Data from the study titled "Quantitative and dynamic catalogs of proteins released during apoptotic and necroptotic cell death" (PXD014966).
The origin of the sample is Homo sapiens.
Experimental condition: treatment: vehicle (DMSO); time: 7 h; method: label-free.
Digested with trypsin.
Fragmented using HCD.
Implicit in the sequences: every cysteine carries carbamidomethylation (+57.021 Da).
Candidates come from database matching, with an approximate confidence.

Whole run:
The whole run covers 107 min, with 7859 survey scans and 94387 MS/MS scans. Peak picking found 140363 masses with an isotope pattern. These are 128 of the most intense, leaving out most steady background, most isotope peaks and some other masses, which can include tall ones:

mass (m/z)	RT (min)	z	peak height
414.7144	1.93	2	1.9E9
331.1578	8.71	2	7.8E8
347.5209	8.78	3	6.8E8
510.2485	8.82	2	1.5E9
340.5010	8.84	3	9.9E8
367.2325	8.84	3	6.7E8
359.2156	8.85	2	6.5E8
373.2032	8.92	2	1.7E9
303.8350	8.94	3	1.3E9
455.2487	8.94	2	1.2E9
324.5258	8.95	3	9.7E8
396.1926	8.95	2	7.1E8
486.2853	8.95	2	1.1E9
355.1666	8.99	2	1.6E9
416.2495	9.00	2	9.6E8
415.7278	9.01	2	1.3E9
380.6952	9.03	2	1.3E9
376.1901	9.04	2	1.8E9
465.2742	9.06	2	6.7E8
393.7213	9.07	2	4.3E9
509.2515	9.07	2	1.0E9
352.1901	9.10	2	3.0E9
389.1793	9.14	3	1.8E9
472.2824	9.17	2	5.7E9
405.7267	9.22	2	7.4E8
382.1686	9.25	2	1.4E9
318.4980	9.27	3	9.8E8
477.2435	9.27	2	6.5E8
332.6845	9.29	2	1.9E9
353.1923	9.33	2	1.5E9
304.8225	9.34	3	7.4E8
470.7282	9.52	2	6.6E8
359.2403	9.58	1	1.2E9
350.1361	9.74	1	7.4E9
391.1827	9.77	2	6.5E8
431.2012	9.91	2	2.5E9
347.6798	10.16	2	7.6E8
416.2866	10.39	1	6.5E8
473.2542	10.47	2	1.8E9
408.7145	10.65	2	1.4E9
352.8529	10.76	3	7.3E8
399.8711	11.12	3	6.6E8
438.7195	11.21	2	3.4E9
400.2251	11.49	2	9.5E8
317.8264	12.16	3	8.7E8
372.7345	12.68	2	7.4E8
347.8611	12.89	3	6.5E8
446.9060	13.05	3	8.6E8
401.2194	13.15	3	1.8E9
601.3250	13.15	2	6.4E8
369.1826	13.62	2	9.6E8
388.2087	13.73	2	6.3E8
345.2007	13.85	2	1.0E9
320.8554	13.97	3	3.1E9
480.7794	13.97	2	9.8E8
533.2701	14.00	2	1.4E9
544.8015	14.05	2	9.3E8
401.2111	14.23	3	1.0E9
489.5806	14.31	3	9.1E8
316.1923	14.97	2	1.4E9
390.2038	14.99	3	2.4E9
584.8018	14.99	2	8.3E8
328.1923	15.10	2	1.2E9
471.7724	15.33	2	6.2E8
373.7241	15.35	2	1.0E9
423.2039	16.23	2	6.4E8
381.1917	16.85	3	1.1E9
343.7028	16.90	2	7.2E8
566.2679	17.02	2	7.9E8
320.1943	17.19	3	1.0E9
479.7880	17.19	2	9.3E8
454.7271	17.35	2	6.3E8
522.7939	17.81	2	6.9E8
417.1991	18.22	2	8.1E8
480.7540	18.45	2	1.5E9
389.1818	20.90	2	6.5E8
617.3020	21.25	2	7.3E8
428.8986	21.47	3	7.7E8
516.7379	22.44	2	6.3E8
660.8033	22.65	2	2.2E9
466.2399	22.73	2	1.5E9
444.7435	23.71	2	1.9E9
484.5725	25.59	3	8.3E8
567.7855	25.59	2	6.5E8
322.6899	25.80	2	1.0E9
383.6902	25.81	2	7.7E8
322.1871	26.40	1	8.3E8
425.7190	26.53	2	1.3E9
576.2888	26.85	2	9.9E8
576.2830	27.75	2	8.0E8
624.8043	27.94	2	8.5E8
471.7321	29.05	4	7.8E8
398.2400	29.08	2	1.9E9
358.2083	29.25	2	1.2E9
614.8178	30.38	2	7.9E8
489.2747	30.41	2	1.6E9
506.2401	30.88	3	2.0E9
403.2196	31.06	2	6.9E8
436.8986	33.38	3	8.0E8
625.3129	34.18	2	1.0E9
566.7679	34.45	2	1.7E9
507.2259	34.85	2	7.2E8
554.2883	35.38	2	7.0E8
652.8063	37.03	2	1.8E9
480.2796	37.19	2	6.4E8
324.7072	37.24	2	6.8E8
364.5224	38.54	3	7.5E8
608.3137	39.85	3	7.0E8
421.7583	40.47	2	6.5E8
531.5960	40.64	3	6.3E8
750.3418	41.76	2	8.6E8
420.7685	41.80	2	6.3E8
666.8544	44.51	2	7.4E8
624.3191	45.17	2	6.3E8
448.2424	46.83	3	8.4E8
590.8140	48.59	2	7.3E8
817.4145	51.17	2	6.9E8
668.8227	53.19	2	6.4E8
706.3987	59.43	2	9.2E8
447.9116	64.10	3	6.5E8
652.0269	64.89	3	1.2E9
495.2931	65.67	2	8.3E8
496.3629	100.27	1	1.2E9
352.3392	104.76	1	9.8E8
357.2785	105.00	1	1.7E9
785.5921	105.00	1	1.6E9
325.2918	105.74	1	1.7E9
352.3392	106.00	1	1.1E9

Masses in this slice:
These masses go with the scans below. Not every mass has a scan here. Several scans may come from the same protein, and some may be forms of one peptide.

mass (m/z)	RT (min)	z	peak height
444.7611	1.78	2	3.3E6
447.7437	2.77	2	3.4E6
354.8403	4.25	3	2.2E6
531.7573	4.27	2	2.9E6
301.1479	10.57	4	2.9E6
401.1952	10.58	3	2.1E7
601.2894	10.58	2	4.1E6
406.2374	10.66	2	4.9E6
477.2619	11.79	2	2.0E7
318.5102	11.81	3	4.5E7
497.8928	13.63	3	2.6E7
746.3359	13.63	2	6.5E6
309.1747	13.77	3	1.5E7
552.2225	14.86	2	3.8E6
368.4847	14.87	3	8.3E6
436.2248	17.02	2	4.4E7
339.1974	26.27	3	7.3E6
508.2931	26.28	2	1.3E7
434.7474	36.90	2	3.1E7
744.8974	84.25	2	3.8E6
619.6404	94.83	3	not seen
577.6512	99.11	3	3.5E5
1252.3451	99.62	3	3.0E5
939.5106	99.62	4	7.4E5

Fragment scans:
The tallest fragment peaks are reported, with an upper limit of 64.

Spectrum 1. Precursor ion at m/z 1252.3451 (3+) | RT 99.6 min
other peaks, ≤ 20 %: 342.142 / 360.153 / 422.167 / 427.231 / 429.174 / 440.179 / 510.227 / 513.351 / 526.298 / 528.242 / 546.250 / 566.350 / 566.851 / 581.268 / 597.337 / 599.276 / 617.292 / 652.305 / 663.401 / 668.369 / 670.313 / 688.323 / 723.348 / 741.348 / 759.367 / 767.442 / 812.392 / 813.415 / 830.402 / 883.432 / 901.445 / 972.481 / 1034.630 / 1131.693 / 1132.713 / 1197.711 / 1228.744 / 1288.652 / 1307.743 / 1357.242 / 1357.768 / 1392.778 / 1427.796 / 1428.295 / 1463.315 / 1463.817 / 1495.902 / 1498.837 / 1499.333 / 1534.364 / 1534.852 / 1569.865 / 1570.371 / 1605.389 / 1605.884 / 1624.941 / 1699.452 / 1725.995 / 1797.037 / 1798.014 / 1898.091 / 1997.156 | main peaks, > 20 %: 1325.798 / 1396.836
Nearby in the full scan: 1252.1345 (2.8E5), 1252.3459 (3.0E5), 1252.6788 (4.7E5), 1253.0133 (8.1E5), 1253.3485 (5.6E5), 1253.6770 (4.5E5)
Assignments: y4 513.35, y9 1034.63, y10 1131.69, y10++ 566.35, y11 1228.74, y12 1325.80, y12++ 663.40, y13 1396.84, y14 1495.90, y15 1624.94, y16 1726.00, y17 1797.04, y18 1898.09, y19 1997.16, y28++ 1427.80, y29++ 1463.32, y30++ 1498.84, y31++ 1534.36, y32++ 1569.87, y33++ 1605.39, b5 360.15, b7 546.25, b8 617.29, b9 688.32, b10 759.37, b11 830.40, b12 901.45, b13 972.48, b5-H2O 342.14, b6-H2O 429.17, b7-H2O 528.24, b8-H2O 599.28, b9-H2O 670.31, b10-H2O 741.35, b11-H2O 812.39, b12-H2O 883.43, y10++ isotope 566.85, y28++ isotope 1428.30, y29++ isotope 1463.82, y30++ isotope 1499.33, y32++ isotope 1570.37, y33++ isotope 1605.88
Match: GSSGASVAAAAAAAVAVVESMVTATEVAPPPPPVEVPIRK [99%]
Source protein: Chromodomain-helicase-DNA-binding protein 4 (CHD4, Q14839)

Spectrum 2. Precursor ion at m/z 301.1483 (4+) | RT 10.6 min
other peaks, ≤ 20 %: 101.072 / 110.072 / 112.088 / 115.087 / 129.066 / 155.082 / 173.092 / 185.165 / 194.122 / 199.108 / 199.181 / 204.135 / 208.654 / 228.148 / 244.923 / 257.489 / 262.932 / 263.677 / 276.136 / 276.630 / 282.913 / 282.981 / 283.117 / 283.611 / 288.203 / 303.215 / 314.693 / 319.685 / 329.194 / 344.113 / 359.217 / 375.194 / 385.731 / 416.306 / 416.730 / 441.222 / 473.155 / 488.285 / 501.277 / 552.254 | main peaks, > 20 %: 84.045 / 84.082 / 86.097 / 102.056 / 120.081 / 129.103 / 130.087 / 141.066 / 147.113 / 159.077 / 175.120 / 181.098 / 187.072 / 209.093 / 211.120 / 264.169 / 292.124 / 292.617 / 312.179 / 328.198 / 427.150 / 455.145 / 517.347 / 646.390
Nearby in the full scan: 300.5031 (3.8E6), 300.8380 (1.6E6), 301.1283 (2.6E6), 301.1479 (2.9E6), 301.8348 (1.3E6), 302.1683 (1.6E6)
Assignments: y1 175.12, y2 312.18, y3 441.22, b2 228.15, y4-NH3 552.25, y4-H2O++ 276.14, y4-NH3++ 276.63, b2-NH3 211.12, a3 329.19, imm E-H2O 84.05, imm Q 101.07, imm E 102.06, imm H 110.07, imm R-NH3 112.09, imm F 120.08
Match: AREEFQEHR [95%]
Source protein: tRNA (adenine(58)-N(1))-methyltransferase catalytic subunit TRMT61A (TRMT61A, Q96FX7)

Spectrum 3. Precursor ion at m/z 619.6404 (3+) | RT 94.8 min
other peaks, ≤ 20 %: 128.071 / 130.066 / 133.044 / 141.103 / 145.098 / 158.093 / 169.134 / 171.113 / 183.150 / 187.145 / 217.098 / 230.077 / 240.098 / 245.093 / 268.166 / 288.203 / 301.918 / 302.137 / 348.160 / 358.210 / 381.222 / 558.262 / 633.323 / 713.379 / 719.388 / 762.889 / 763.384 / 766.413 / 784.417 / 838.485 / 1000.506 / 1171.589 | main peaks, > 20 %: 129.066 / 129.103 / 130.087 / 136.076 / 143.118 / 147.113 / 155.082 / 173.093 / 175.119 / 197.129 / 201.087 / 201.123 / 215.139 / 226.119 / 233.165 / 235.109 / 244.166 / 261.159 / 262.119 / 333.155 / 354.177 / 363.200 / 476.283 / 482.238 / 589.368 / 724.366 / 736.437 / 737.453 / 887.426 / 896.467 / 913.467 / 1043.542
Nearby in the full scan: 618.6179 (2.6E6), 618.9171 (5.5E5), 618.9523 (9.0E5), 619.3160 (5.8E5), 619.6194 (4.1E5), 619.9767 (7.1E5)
Assignments: y1 175.12, y3 363.20, y4 476.28, y5 589.37, y6 736.44, y7 896.47, y8 1043.54, y9 1171.59, y13++ 762.89, b2 262.12, b3 333.16, b6 558.26, y1-NH3 158.09, b2-NH3 245.09, internal-APG 226.12, internal-PGAQ 354.18, internal-PGAQQ 482.24, imm C(cam) 133.04, y13++ isotope 763.38
Match: FNAPGAQQFCFLLSTR [99%]
Source protein: Chromodomain-helicase-DNA-binding protein 4 (CHD4, Q14839) (or a close relative)
Further peaks fit a co-eluting peptide: KIEIGDGAELTAEFLYDEVHPK (4+, m/z 619.32): y1 147.11, y2 244.17, b7 713.38, y6 724.37, b8 784.42, y7 887.43, b9 913.47, y8 1000.51

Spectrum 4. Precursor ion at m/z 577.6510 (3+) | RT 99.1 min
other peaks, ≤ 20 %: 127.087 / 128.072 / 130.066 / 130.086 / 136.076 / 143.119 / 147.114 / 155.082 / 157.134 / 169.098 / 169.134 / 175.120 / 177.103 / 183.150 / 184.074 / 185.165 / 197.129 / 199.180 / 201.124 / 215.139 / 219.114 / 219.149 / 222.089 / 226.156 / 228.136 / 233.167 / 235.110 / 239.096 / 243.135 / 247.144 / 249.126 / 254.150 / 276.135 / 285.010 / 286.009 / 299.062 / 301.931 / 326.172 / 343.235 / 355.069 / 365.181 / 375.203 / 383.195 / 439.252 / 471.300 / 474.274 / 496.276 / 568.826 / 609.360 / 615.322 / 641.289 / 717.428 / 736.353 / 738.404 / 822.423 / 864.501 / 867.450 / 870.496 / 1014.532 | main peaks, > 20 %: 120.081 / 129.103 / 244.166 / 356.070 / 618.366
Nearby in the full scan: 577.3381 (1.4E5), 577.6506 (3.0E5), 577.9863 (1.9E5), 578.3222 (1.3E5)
Assignments: y1 147.11, y2 244.17, y3 343.24, y4 471.30, y5 618.37, y6 717.43, y7 864.50, b2 155.08, b3 254.15, b4 383.20, b5 496.28, b6 609.36, b7 738.40, b8 867.45, b9 1014.53, y1-H2O 129.10, y1-NH3 130.09, b4-H2O 365.18, a2 127.09, a3 226.16, internal-PV-CO 169.13, internal-PV 197.13, internal-EL-CO 215.14, internal-FV-CO 219.15, internal-QV 228.14, internal-EL 243.14, internal-FV 247.14, internal-FQ 276.14, internal-PVE 326.17, internal-VFQ 375.20, internal-VFQV 474.27, imm F 120.08
Match: GPVELLEEFVFQVPK [99%]
Source protein: Integrator complex subunit 15 (INTS15, Q96N11)

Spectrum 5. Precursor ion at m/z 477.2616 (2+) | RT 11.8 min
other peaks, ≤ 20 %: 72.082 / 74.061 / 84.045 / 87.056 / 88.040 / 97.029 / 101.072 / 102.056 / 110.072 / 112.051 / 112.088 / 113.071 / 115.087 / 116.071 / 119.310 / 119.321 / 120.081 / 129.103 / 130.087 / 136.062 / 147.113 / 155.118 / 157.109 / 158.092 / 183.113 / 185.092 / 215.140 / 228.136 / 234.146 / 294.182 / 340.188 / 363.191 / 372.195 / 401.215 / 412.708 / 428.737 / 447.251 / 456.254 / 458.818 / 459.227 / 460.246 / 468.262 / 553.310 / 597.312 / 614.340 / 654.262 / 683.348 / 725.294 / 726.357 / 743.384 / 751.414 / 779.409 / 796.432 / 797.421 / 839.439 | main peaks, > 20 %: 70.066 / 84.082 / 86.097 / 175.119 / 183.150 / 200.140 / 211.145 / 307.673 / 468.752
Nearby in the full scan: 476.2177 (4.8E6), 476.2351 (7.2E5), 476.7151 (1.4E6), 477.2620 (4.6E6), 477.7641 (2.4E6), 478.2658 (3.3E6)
Assignments: y1 175.12, y3 401.22, y5 614.34, y5++ 307.67, y6 743.38, y6++ 372.20, y7++ 428.74, b2 211.15, b3 340.19, b5 553.31, b7 779.41, y1-H2O 157.11, y1-NH3 158.09, y5-NH3 597.31, y6-NH3 726.36, y6-H2O++ 363.19, y7-NH3 839.44, a2 183.15, a7 751.41, p-H2O++ 468.26, p-NH3++ 468.75, imm P 70.07, imm E-H2O 84.05, imm L/I 86.10, imm E 102.06, imm R-NH3 112.09
Match: PLEGRPER [95%]
Source protein: Chromodomain-helicase-DNA-binding protein 4 (CHD4, Q14839)

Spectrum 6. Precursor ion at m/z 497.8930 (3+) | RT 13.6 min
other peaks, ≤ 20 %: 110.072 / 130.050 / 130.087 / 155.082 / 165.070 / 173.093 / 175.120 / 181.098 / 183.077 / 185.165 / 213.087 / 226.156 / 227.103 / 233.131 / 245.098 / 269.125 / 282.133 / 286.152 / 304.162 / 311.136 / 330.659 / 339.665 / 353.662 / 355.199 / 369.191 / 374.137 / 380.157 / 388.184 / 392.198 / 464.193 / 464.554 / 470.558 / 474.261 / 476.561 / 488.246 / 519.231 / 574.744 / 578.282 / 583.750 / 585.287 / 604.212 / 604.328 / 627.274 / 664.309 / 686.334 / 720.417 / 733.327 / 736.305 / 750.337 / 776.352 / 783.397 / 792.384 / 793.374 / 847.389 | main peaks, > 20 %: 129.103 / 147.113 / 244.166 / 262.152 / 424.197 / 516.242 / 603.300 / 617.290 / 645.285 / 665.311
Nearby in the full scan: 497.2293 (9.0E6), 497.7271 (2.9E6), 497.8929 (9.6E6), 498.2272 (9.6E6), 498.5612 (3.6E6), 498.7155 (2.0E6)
Assignments: y1 147.11, y2 244.17, y4 474.26, y5 603.30, y6 750.34, y7 847.39, y7++ 424.20, b2 286.15, b4 516.24, b5 645.29, y1-H2O 129.10, y1-NH3 130.09, y2-H2O 226.16, y3-H2O 355.20, y5-H2O 585.29, y6-CH4SO 686.33, y7-CH4SO++ 392.20, b2-NH3 269.13, b3-H2O 369.19, b5-H2O 627.27, a4 488.25, a5 617.29, p-CH4SO+++ 476.56, internal-EP 227.10, internal-PM(ox) 245.10, internal-EPM(ox) 374.14
Match: ERTEEPM(ox)ETEPK [99%]
Source protein: Chromodomain-helicase-DNA-binding protein 4 (CHD4, Q14839)

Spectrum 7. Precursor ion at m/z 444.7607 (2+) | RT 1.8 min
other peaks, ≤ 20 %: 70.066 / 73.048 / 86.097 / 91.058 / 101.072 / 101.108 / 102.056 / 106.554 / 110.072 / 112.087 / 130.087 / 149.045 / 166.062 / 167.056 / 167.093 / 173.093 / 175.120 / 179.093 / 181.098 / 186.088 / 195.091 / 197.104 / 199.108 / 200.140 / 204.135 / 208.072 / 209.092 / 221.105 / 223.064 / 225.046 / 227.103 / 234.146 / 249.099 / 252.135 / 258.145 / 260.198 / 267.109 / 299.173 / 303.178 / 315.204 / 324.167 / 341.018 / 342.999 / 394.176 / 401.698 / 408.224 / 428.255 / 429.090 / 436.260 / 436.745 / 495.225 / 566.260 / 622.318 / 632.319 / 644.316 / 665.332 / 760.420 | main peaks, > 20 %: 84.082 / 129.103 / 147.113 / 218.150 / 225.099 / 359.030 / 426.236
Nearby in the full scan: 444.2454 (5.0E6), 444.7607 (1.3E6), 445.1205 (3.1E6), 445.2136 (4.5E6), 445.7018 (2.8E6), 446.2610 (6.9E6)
Assignments: y1 147.11, y2 260.20, y5 632.32, y6 760.42, y1-H2O 129.10, y1-NH3 130.09, a1 101.11, imm K-NH3 84.08, imm L/I 86.10, imm Q 101.07, imm E 102.06
Match: KKQDELK [75%]
Source protein: ATP synthase F(0) complex subunit e, mitochondrial (ATP5ME, P56385), if the peptide is right

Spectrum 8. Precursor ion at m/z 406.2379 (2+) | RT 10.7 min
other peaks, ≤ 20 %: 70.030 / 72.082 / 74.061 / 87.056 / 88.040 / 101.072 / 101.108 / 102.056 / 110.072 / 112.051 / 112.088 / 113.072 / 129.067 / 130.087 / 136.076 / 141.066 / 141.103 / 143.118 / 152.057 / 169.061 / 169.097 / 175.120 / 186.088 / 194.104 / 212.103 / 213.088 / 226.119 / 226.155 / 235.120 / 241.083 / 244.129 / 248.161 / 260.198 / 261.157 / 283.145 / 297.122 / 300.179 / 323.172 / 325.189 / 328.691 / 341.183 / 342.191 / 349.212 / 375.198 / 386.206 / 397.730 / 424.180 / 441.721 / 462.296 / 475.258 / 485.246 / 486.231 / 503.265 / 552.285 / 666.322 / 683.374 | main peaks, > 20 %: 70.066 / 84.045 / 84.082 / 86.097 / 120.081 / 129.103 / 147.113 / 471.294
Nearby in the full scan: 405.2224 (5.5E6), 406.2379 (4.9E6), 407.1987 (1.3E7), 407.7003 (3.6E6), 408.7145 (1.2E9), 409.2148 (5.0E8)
Assignments: y1 147.11, y2 260.20, y4 471.29, y6 683.37, y6++ 342.19, b2 226.16, b3 341.18, b5 552.29, y1-H2O 129.10, y1-NH3 130.09, b3-H2O 323.17, a1 101.11, p-NH3++ 397.73, internal-PNI 325.19, imm P 70.07, imm K-NH3 84.08, imm L/I 86.10, imm N 87.06, imm D 88.04
Match: KPDPNIK [95%]
Source protein: Cytoplasmic dynein 1 light intermediate chain 2 (DYNC1LI2, O43237)

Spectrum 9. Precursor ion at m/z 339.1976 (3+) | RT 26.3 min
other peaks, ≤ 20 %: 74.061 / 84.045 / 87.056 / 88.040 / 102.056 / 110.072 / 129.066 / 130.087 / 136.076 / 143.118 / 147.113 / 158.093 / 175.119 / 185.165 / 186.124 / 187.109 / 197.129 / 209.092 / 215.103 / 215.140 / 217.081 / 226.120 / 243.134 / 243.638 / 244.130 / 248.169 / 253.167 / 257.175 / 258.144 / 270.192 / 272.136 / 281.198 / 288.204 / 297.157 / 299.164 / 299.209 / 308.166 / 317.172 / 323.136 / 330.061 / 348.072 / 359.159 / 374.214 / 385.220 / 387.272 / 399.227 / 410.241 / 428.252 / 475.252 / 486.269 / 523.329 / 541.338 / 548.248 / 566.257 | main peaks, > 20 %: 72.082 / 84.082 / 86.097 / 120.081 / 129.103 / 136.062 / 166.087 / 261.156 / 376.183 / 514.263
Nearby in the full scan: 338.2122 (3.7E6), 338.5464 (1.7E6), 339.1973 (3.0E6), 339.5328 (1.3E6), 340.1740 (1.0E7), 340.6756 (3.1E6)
Assignments: y1 147.11, y1++ 74.06, y2 261.16, y3 376.18, y4 475.25, b2 186.12, b3 299.21, b4 428.25, b5 541.34, y1-H2O 129.10, y1-NH3 130.09, y2-NH3 244.13, y3-NH3 359.16, b3-H2O 281.20, b4-H2O 410.24, b5-H2O 523.33, imm V 72.08, imm E-H2O 84.05, imm K-NH3 84.08, imm L/I 86.10, imm N 87.06, imm D 88.04, imm E 102.06
Match: GKLELVDNK [99%]
Source protein: Serine/threonine-protein kinase PRP4 homolog (PRP4K, Q13523)

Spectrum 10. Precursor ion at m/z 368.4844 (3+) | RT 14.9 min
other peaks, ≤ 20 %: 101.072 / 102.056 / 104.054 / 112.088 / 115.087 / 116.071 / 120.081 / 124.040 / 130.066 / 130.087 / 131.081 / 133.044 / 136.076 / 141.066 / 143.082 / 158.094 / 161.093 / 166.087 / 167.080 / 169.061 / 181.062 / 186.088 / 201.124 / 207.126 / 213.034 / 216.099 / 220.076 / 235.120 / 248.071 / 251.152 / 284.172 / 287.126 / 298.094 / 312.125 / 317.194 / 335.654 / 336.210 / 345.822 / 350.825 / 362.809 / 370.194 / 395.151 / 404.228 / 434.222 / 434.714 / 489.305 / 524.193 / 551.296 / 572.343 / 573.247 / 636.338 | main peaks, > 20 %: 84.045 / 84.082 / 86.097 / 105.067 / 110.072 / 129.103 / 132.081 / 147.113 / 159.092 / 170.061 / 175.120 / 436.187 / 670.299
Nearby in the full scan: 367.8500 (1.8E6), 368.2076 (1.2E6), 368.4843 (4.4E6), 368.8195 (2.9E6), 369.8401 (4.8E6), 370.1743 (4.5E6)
Assignments: y1 147.11, y3 436.19, y4 573.25, y4++ 287.13, y5 670.30, y5++ 335.65, y1-H2O 129.10, y1-NH3 130.09, p-NH3+++ 362.81, internal-CPH 395.15, internal-PHCE 524.19, imm E-H2O 84.05, imm K-NH3 84.08, imm E 102.06, imm H 110.07, imm C(cam) 133.04, imm W 159.09
Match: WSCPHCEK [99%]
Source protein: Chromodomain-helicase-DNA-binding protein 4 (CHD4, Q14839) (or a close relative)

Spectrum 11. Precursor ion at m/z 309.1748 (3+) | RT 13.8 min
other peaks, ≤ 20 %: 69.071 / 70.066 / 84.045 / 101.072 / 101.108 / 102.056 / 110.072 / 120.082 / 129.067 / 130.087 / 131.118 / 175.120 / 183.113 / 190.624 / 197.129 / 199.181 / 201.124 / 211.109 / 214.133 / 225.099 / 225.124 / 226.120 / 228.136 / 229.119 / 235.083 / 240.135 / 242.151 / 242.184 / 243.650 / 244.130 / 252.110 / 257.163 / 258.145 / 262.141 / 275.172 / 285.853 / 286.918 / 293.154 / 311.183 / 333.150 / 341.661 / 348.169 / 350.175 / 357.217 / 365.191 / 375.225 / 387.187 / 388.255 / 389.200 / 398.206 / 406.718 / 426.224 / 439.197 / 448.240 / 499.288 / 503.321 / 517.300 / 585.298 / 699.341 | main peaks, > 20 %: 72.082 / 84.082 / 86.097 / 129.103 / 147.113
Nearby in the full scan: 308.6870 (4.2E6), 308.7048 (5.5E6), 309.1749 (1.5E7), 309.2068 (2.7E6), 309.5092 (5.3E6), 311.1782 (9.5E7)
Assignments: y1 147.11, y2 262.14, y4 448.24, y5 585.30, y5++ 293.15, y6 699.34, y6++ 350.18, y7++ 406.72, y1-H2O 129.10, y1-NH3 130.09, y2-H2O 244.13, y6-NH3++ 341.66, y7-NH3++ 398.21, a2 199.18, internal-HS 225.10, internal-IN 228.14, internal-NH 252.11, internal-INH 365.19, internal-HSVD 439.20, imm V 72.08, imm K-NH3 84.08, imm L/I 86.10, imm K 101.11, imm H 110.07
Match: IINHSVDK [50%]; or ILNHSVDK [50%]
Leucine and isoleucine cannot be told apart here.
Source protein: Chromodomain-helicase-DNA-binding protein 4 (CHD4, Q14839) (or a close relative)

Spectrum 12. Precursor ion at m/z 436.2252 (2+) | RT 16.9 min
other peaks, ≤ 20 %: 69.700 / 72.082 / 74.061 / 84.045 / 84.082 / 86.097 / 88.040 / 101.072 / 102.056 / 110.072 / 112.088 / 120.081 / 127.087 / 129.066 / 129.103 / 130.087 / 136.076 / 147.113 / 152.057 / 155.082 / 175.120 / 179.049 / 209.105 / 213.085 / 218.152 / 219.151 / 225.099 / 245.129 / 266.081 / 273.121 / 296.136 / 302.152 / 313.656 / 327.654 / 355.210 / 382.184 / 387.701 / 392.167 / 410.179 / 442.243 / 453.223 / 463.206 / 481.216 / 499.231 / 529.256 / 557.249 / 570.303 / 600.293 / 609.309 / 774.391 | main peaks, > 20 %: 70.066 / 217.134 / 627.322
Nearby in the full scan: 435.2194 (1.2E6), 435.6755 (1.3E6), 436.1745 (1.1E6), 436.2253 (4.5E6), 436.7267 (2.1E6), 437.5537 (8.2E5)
Assignments: y1 147.11, y2 218.15, y3 355.21, b3 273.12, b6++ 327.65, y1-H2O 129.10, y1-NH3 130.09, b5-H2O 499.23, imm K-NH3 84.08, imm L/I 86.10, imm H 110.07
Match: SANIMHAK [90%]
Source protein: Cytochrome P450 4F8 (CYP4F8, P98187)

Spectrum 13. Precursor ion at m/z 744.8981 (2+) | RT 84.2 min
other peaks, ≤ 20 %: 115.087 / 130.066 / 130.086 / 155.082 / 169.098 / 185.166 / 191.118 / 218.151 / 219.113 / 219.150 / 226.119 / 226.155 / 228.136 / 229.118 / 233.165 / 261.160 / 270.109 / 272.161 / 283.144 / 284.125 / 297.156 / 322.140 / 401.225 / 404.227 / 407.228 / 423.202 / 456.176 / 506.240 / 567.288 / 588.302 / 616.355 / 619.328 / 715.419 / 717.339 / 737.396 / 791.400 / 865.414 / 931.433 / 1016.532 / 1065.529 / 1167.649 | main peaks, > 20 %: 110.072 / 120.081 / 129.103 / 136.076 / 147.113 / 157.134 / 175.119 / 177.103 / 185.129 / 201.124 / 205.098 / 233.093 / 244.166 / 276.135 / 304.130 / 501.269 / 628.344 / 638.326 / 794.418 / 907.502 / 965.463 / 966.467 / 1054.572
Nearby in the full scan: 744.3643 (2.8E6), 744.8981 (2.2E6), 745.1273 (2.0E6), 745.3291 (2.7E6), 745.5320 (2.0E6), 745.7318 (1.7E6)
Assignments: y1 175.12, y4 404.23, y5 567.29, y6 638.33, y7 737.40, y8 794.42, y9 907.50, y10 1054.57, y11 1167.65, b3 322.14, b2-H2O 233.09, b3-H2O 304.13, internal-GVA 228.14, internal-SAL 272.16, imm F 120.08, imm Y 136.08
Match: YSALFLGVAYGATR [99%]
Source protein: ATP synthase F(0) complex subunit e, mitochondrial (ATP5ME, P56385)

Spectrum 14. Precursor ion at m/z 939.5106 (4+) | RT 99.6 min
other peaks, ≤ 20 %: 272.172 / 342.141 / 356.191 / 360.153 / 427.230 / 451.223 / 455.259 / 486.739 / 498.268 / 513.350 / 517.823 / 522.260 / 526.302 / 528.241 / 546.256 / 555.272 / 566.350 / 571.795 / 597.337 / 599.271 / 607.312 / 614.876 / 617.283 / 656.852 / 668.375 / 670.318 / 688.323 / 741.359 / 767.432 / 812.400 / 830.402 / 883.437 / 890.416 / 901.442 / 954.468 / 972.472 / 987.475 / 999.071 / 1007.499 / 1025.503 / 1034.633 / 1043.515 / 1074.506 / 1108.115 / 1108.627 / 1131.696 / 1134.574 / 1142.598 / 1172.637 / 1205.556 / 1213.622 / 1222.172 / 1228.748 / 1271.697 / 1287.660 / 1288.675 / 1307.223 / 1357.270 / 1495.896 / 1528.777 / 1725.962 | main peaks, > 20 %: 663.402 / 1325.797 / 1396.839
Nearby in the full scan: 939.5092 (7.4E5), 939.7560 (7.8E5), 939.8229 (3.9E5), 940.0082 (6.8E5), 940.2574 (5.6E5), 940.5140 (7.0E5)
Same neutral mass as scan 1, in a different charge state and at about the same time. The peaks in common include scan 1's y9, y10, y10++, y11, y12, y12++, y13 and y14.
Assignments: y4 513.35, y9 1034.63, y9++ 517.82, y10 1131.70, y10++ 566.35, y11 1228.75, y11++ 614.88, y12 1325.80, y12++ 663.40, y13 1396.84, y14 1495.90, y19++ 999.07, y21++ 1108.12, y22++ 1172.64, y23++ 1222.17, y24++ 1271.70, y25++ 1307.22, b5 360.15, b7 546.26, b8 617.28, b9 688.32, b11 830.40, b12 901.44, b13 972.47, b14 1043.52, b15 1142.60, b16 1213.62, b5-H2O 342.14, b7-H2O 528.24, b8-H2O 599.27, b9-H2O 670.32, b10-H2O 741.36, b11-H2O 812.40, b12-H2O 883.44, b13-H2O 954.47, b14-H2O 1025.50, y21++ isotope 1108.63
Match: GSSGASVAAAAAAAVAVVESMVTATEVAPPPPPVEVPIRK [99%]
Source protein: Chromodomain-helicase-DNA-binding protein 4 (CHD4, Q14839)
Further peaks fit a co-eluting peptide: EFGAGPLFNQILPLLMSPTLEDQER (3+, m/z 939.15): y8 987.48, y9 1074.51, y10 1205.56, y13 1528.78

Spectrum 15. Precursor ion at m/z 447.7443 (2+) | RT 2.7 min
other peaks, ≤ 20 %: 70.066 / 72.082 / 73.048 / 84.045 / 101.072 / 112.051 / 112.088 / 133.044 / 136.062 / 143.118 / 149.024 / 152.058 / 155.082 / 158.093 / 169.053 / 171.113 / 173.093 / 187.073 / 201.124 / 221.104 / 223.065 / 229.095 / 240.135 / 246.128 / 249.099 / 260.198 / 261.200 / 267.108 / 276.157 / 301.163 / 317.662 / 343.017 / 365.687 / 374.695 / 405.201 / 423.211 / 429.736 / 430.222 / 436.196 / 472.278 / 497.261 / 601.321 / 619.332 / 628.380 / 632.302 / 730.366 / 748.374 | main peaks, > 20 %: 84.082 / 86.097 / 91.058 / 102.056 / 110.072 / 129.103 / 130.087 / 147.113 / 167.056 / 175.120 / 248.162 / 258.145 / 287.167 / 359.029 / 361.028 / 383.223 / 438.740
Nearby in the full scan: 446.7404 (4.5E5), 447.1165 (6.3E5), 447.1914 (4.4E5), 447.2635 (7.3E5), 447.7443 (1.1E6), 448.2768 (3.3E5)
Assignments: y1 147.11, y2 276.16, y4 472.28, y5 628.38, y6++ 383.22, b2 267.11, b3 423.21, b5 619.33, b6 748.37, b6++ 374.70, y1-H2O 129.10, y1-NH3 130.09, y2-H2O 258.15, b2-H2O 249.10, b3-H2O 405.20, b5-H2O 601.32, b5-H2O++ 301.16, b6-H2O 730.37, b6-H2O++ 365.69, a1 102.06, p-H2O++ 438.74, imm P 70.07, imm V 72.08, imm E-H2O 84.05, imm K-NH3 84.08, imm H 110.07, imm R-NH3 112.09
Match: EHRPVEK [99%]
Source protein: Mitotic spindle assembly checkpoint protein MAD2B (MAD2L2, Q9UI95)

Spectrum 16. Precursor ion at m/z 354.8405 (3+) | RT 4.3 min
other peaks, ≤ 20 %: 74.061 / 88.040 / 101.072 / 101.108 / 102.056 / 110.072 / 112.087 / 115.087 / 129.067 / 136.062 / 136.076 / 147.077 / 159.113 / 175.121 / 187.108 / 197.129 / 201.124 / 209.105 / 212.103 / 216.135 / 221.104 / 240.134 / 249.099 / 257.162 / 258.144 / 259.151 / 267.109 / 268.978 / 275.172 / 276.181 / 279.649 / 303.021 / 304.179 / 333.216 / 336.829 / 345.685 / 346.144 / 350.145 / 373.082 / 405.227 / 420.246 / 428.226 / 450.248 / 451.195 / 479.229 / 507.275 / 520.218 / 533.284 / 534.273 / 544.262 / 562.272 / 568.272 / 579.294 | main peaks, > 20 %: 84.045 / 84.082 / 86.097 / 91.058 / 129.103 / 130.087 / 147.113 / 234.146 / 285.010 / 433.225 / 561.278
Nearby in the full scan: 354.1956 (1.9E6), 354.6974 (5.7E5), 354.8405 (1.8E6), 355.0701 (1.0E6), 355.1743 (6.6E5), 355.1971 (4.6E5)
Assignments: y1 147.11, y1++ 74.06, y2 234.15, y3 333.22, y4 420.25, y5 507.28, b2 267.11, y1-H2O 129.10, y1-NH3 130.09, y2-H2O 216.14, b2-H2O 249.10, b3-H2O 350.15, b4-H2O 451.20, a1 102.06, imm E-H2O 84.05, imm K-NH3 84.08, imm K 101.11, imm H 110.07
Match: EHTTSSSVSK [99%]
Source protein: Spliceosome-associated protein CWC15 homolog (CWC15, Q9P013)

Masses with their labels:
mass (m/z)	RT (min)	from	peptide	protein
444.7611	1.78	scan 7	KKQDELK (uncertain)	ATP5ME, if the peptide is right
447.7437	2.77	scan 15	EHRPVEK	MAD2L2
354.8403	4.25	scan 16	EHTTSSSVSK	CWC15
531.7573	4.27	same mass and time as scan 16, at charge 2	EHTTSSSVSK	CWC15
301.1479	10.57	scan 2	AREEFQEHR	TRMT61A
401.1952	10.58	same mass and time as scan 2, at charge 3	AREEFQEHR	TRMT61A
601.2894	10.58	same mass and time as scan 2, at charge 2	AREEFQEHR	TRMT61A
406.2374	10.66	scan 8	KPDPNIK	DYNC1LI2
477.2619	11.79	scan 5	PLEGRPER	CHD4
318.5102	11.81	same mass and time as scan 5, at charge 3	PLEGRPER	CHD4
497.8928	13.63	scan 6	ERTEEPM(ox)ETEPK	CHD4
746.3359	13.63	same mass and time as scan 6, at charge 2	ERTEEPM(ox)ETEPK	CHD4
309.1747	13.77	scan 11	IINHSVDK (I or L uncertain)	CHD4 (or a close relative)
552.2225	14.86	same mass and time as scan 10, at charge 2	WSCPHCEK	CHD4 (or a close relative)
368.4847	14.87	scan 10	WSCPHCEK	CHD4 (or a close relative)
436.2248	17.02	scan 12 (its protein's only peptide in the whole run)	SANIMHAK	CYP4F8 (rests on one peptide)
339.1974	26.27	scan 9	GKLELVDNK	PRP4K
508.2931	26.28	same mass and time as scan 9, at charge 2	GKLELVDNK	PRP4K
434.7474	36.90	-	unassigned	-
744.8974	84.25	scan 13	YSALFLGVAYGATR	ATP5ME
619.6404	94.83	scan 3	FNAPGAQQFCFLLSTR	CHD4 (or a close relative)
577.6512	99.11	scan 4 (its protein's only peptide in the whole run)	GPVELLEEFVFQVPK	INTS15 (rests on one peptide)
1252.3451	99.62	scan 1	GSSGASVAAAAAAAVAVVESMVTATEVAPPPPPVEVPIRK	CHD4
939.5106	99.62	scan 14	GSSGASVAAAAAAAVAVVESMVTATEVAPPPPPVEVPIRK	CHD4

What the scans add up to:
- Scans 1, 3, 5, 6, 10, 11 and 14: 6 peptides of Chromodomain-helicase-DNA-binding protein 4 (CHD4, Q14839). These scans cover residues 220-259, 409-416, 534-541, 627-634, 1112-1127 and 1625-1636 of its 1912 residues. 3 of the peptides could also come from a close relative.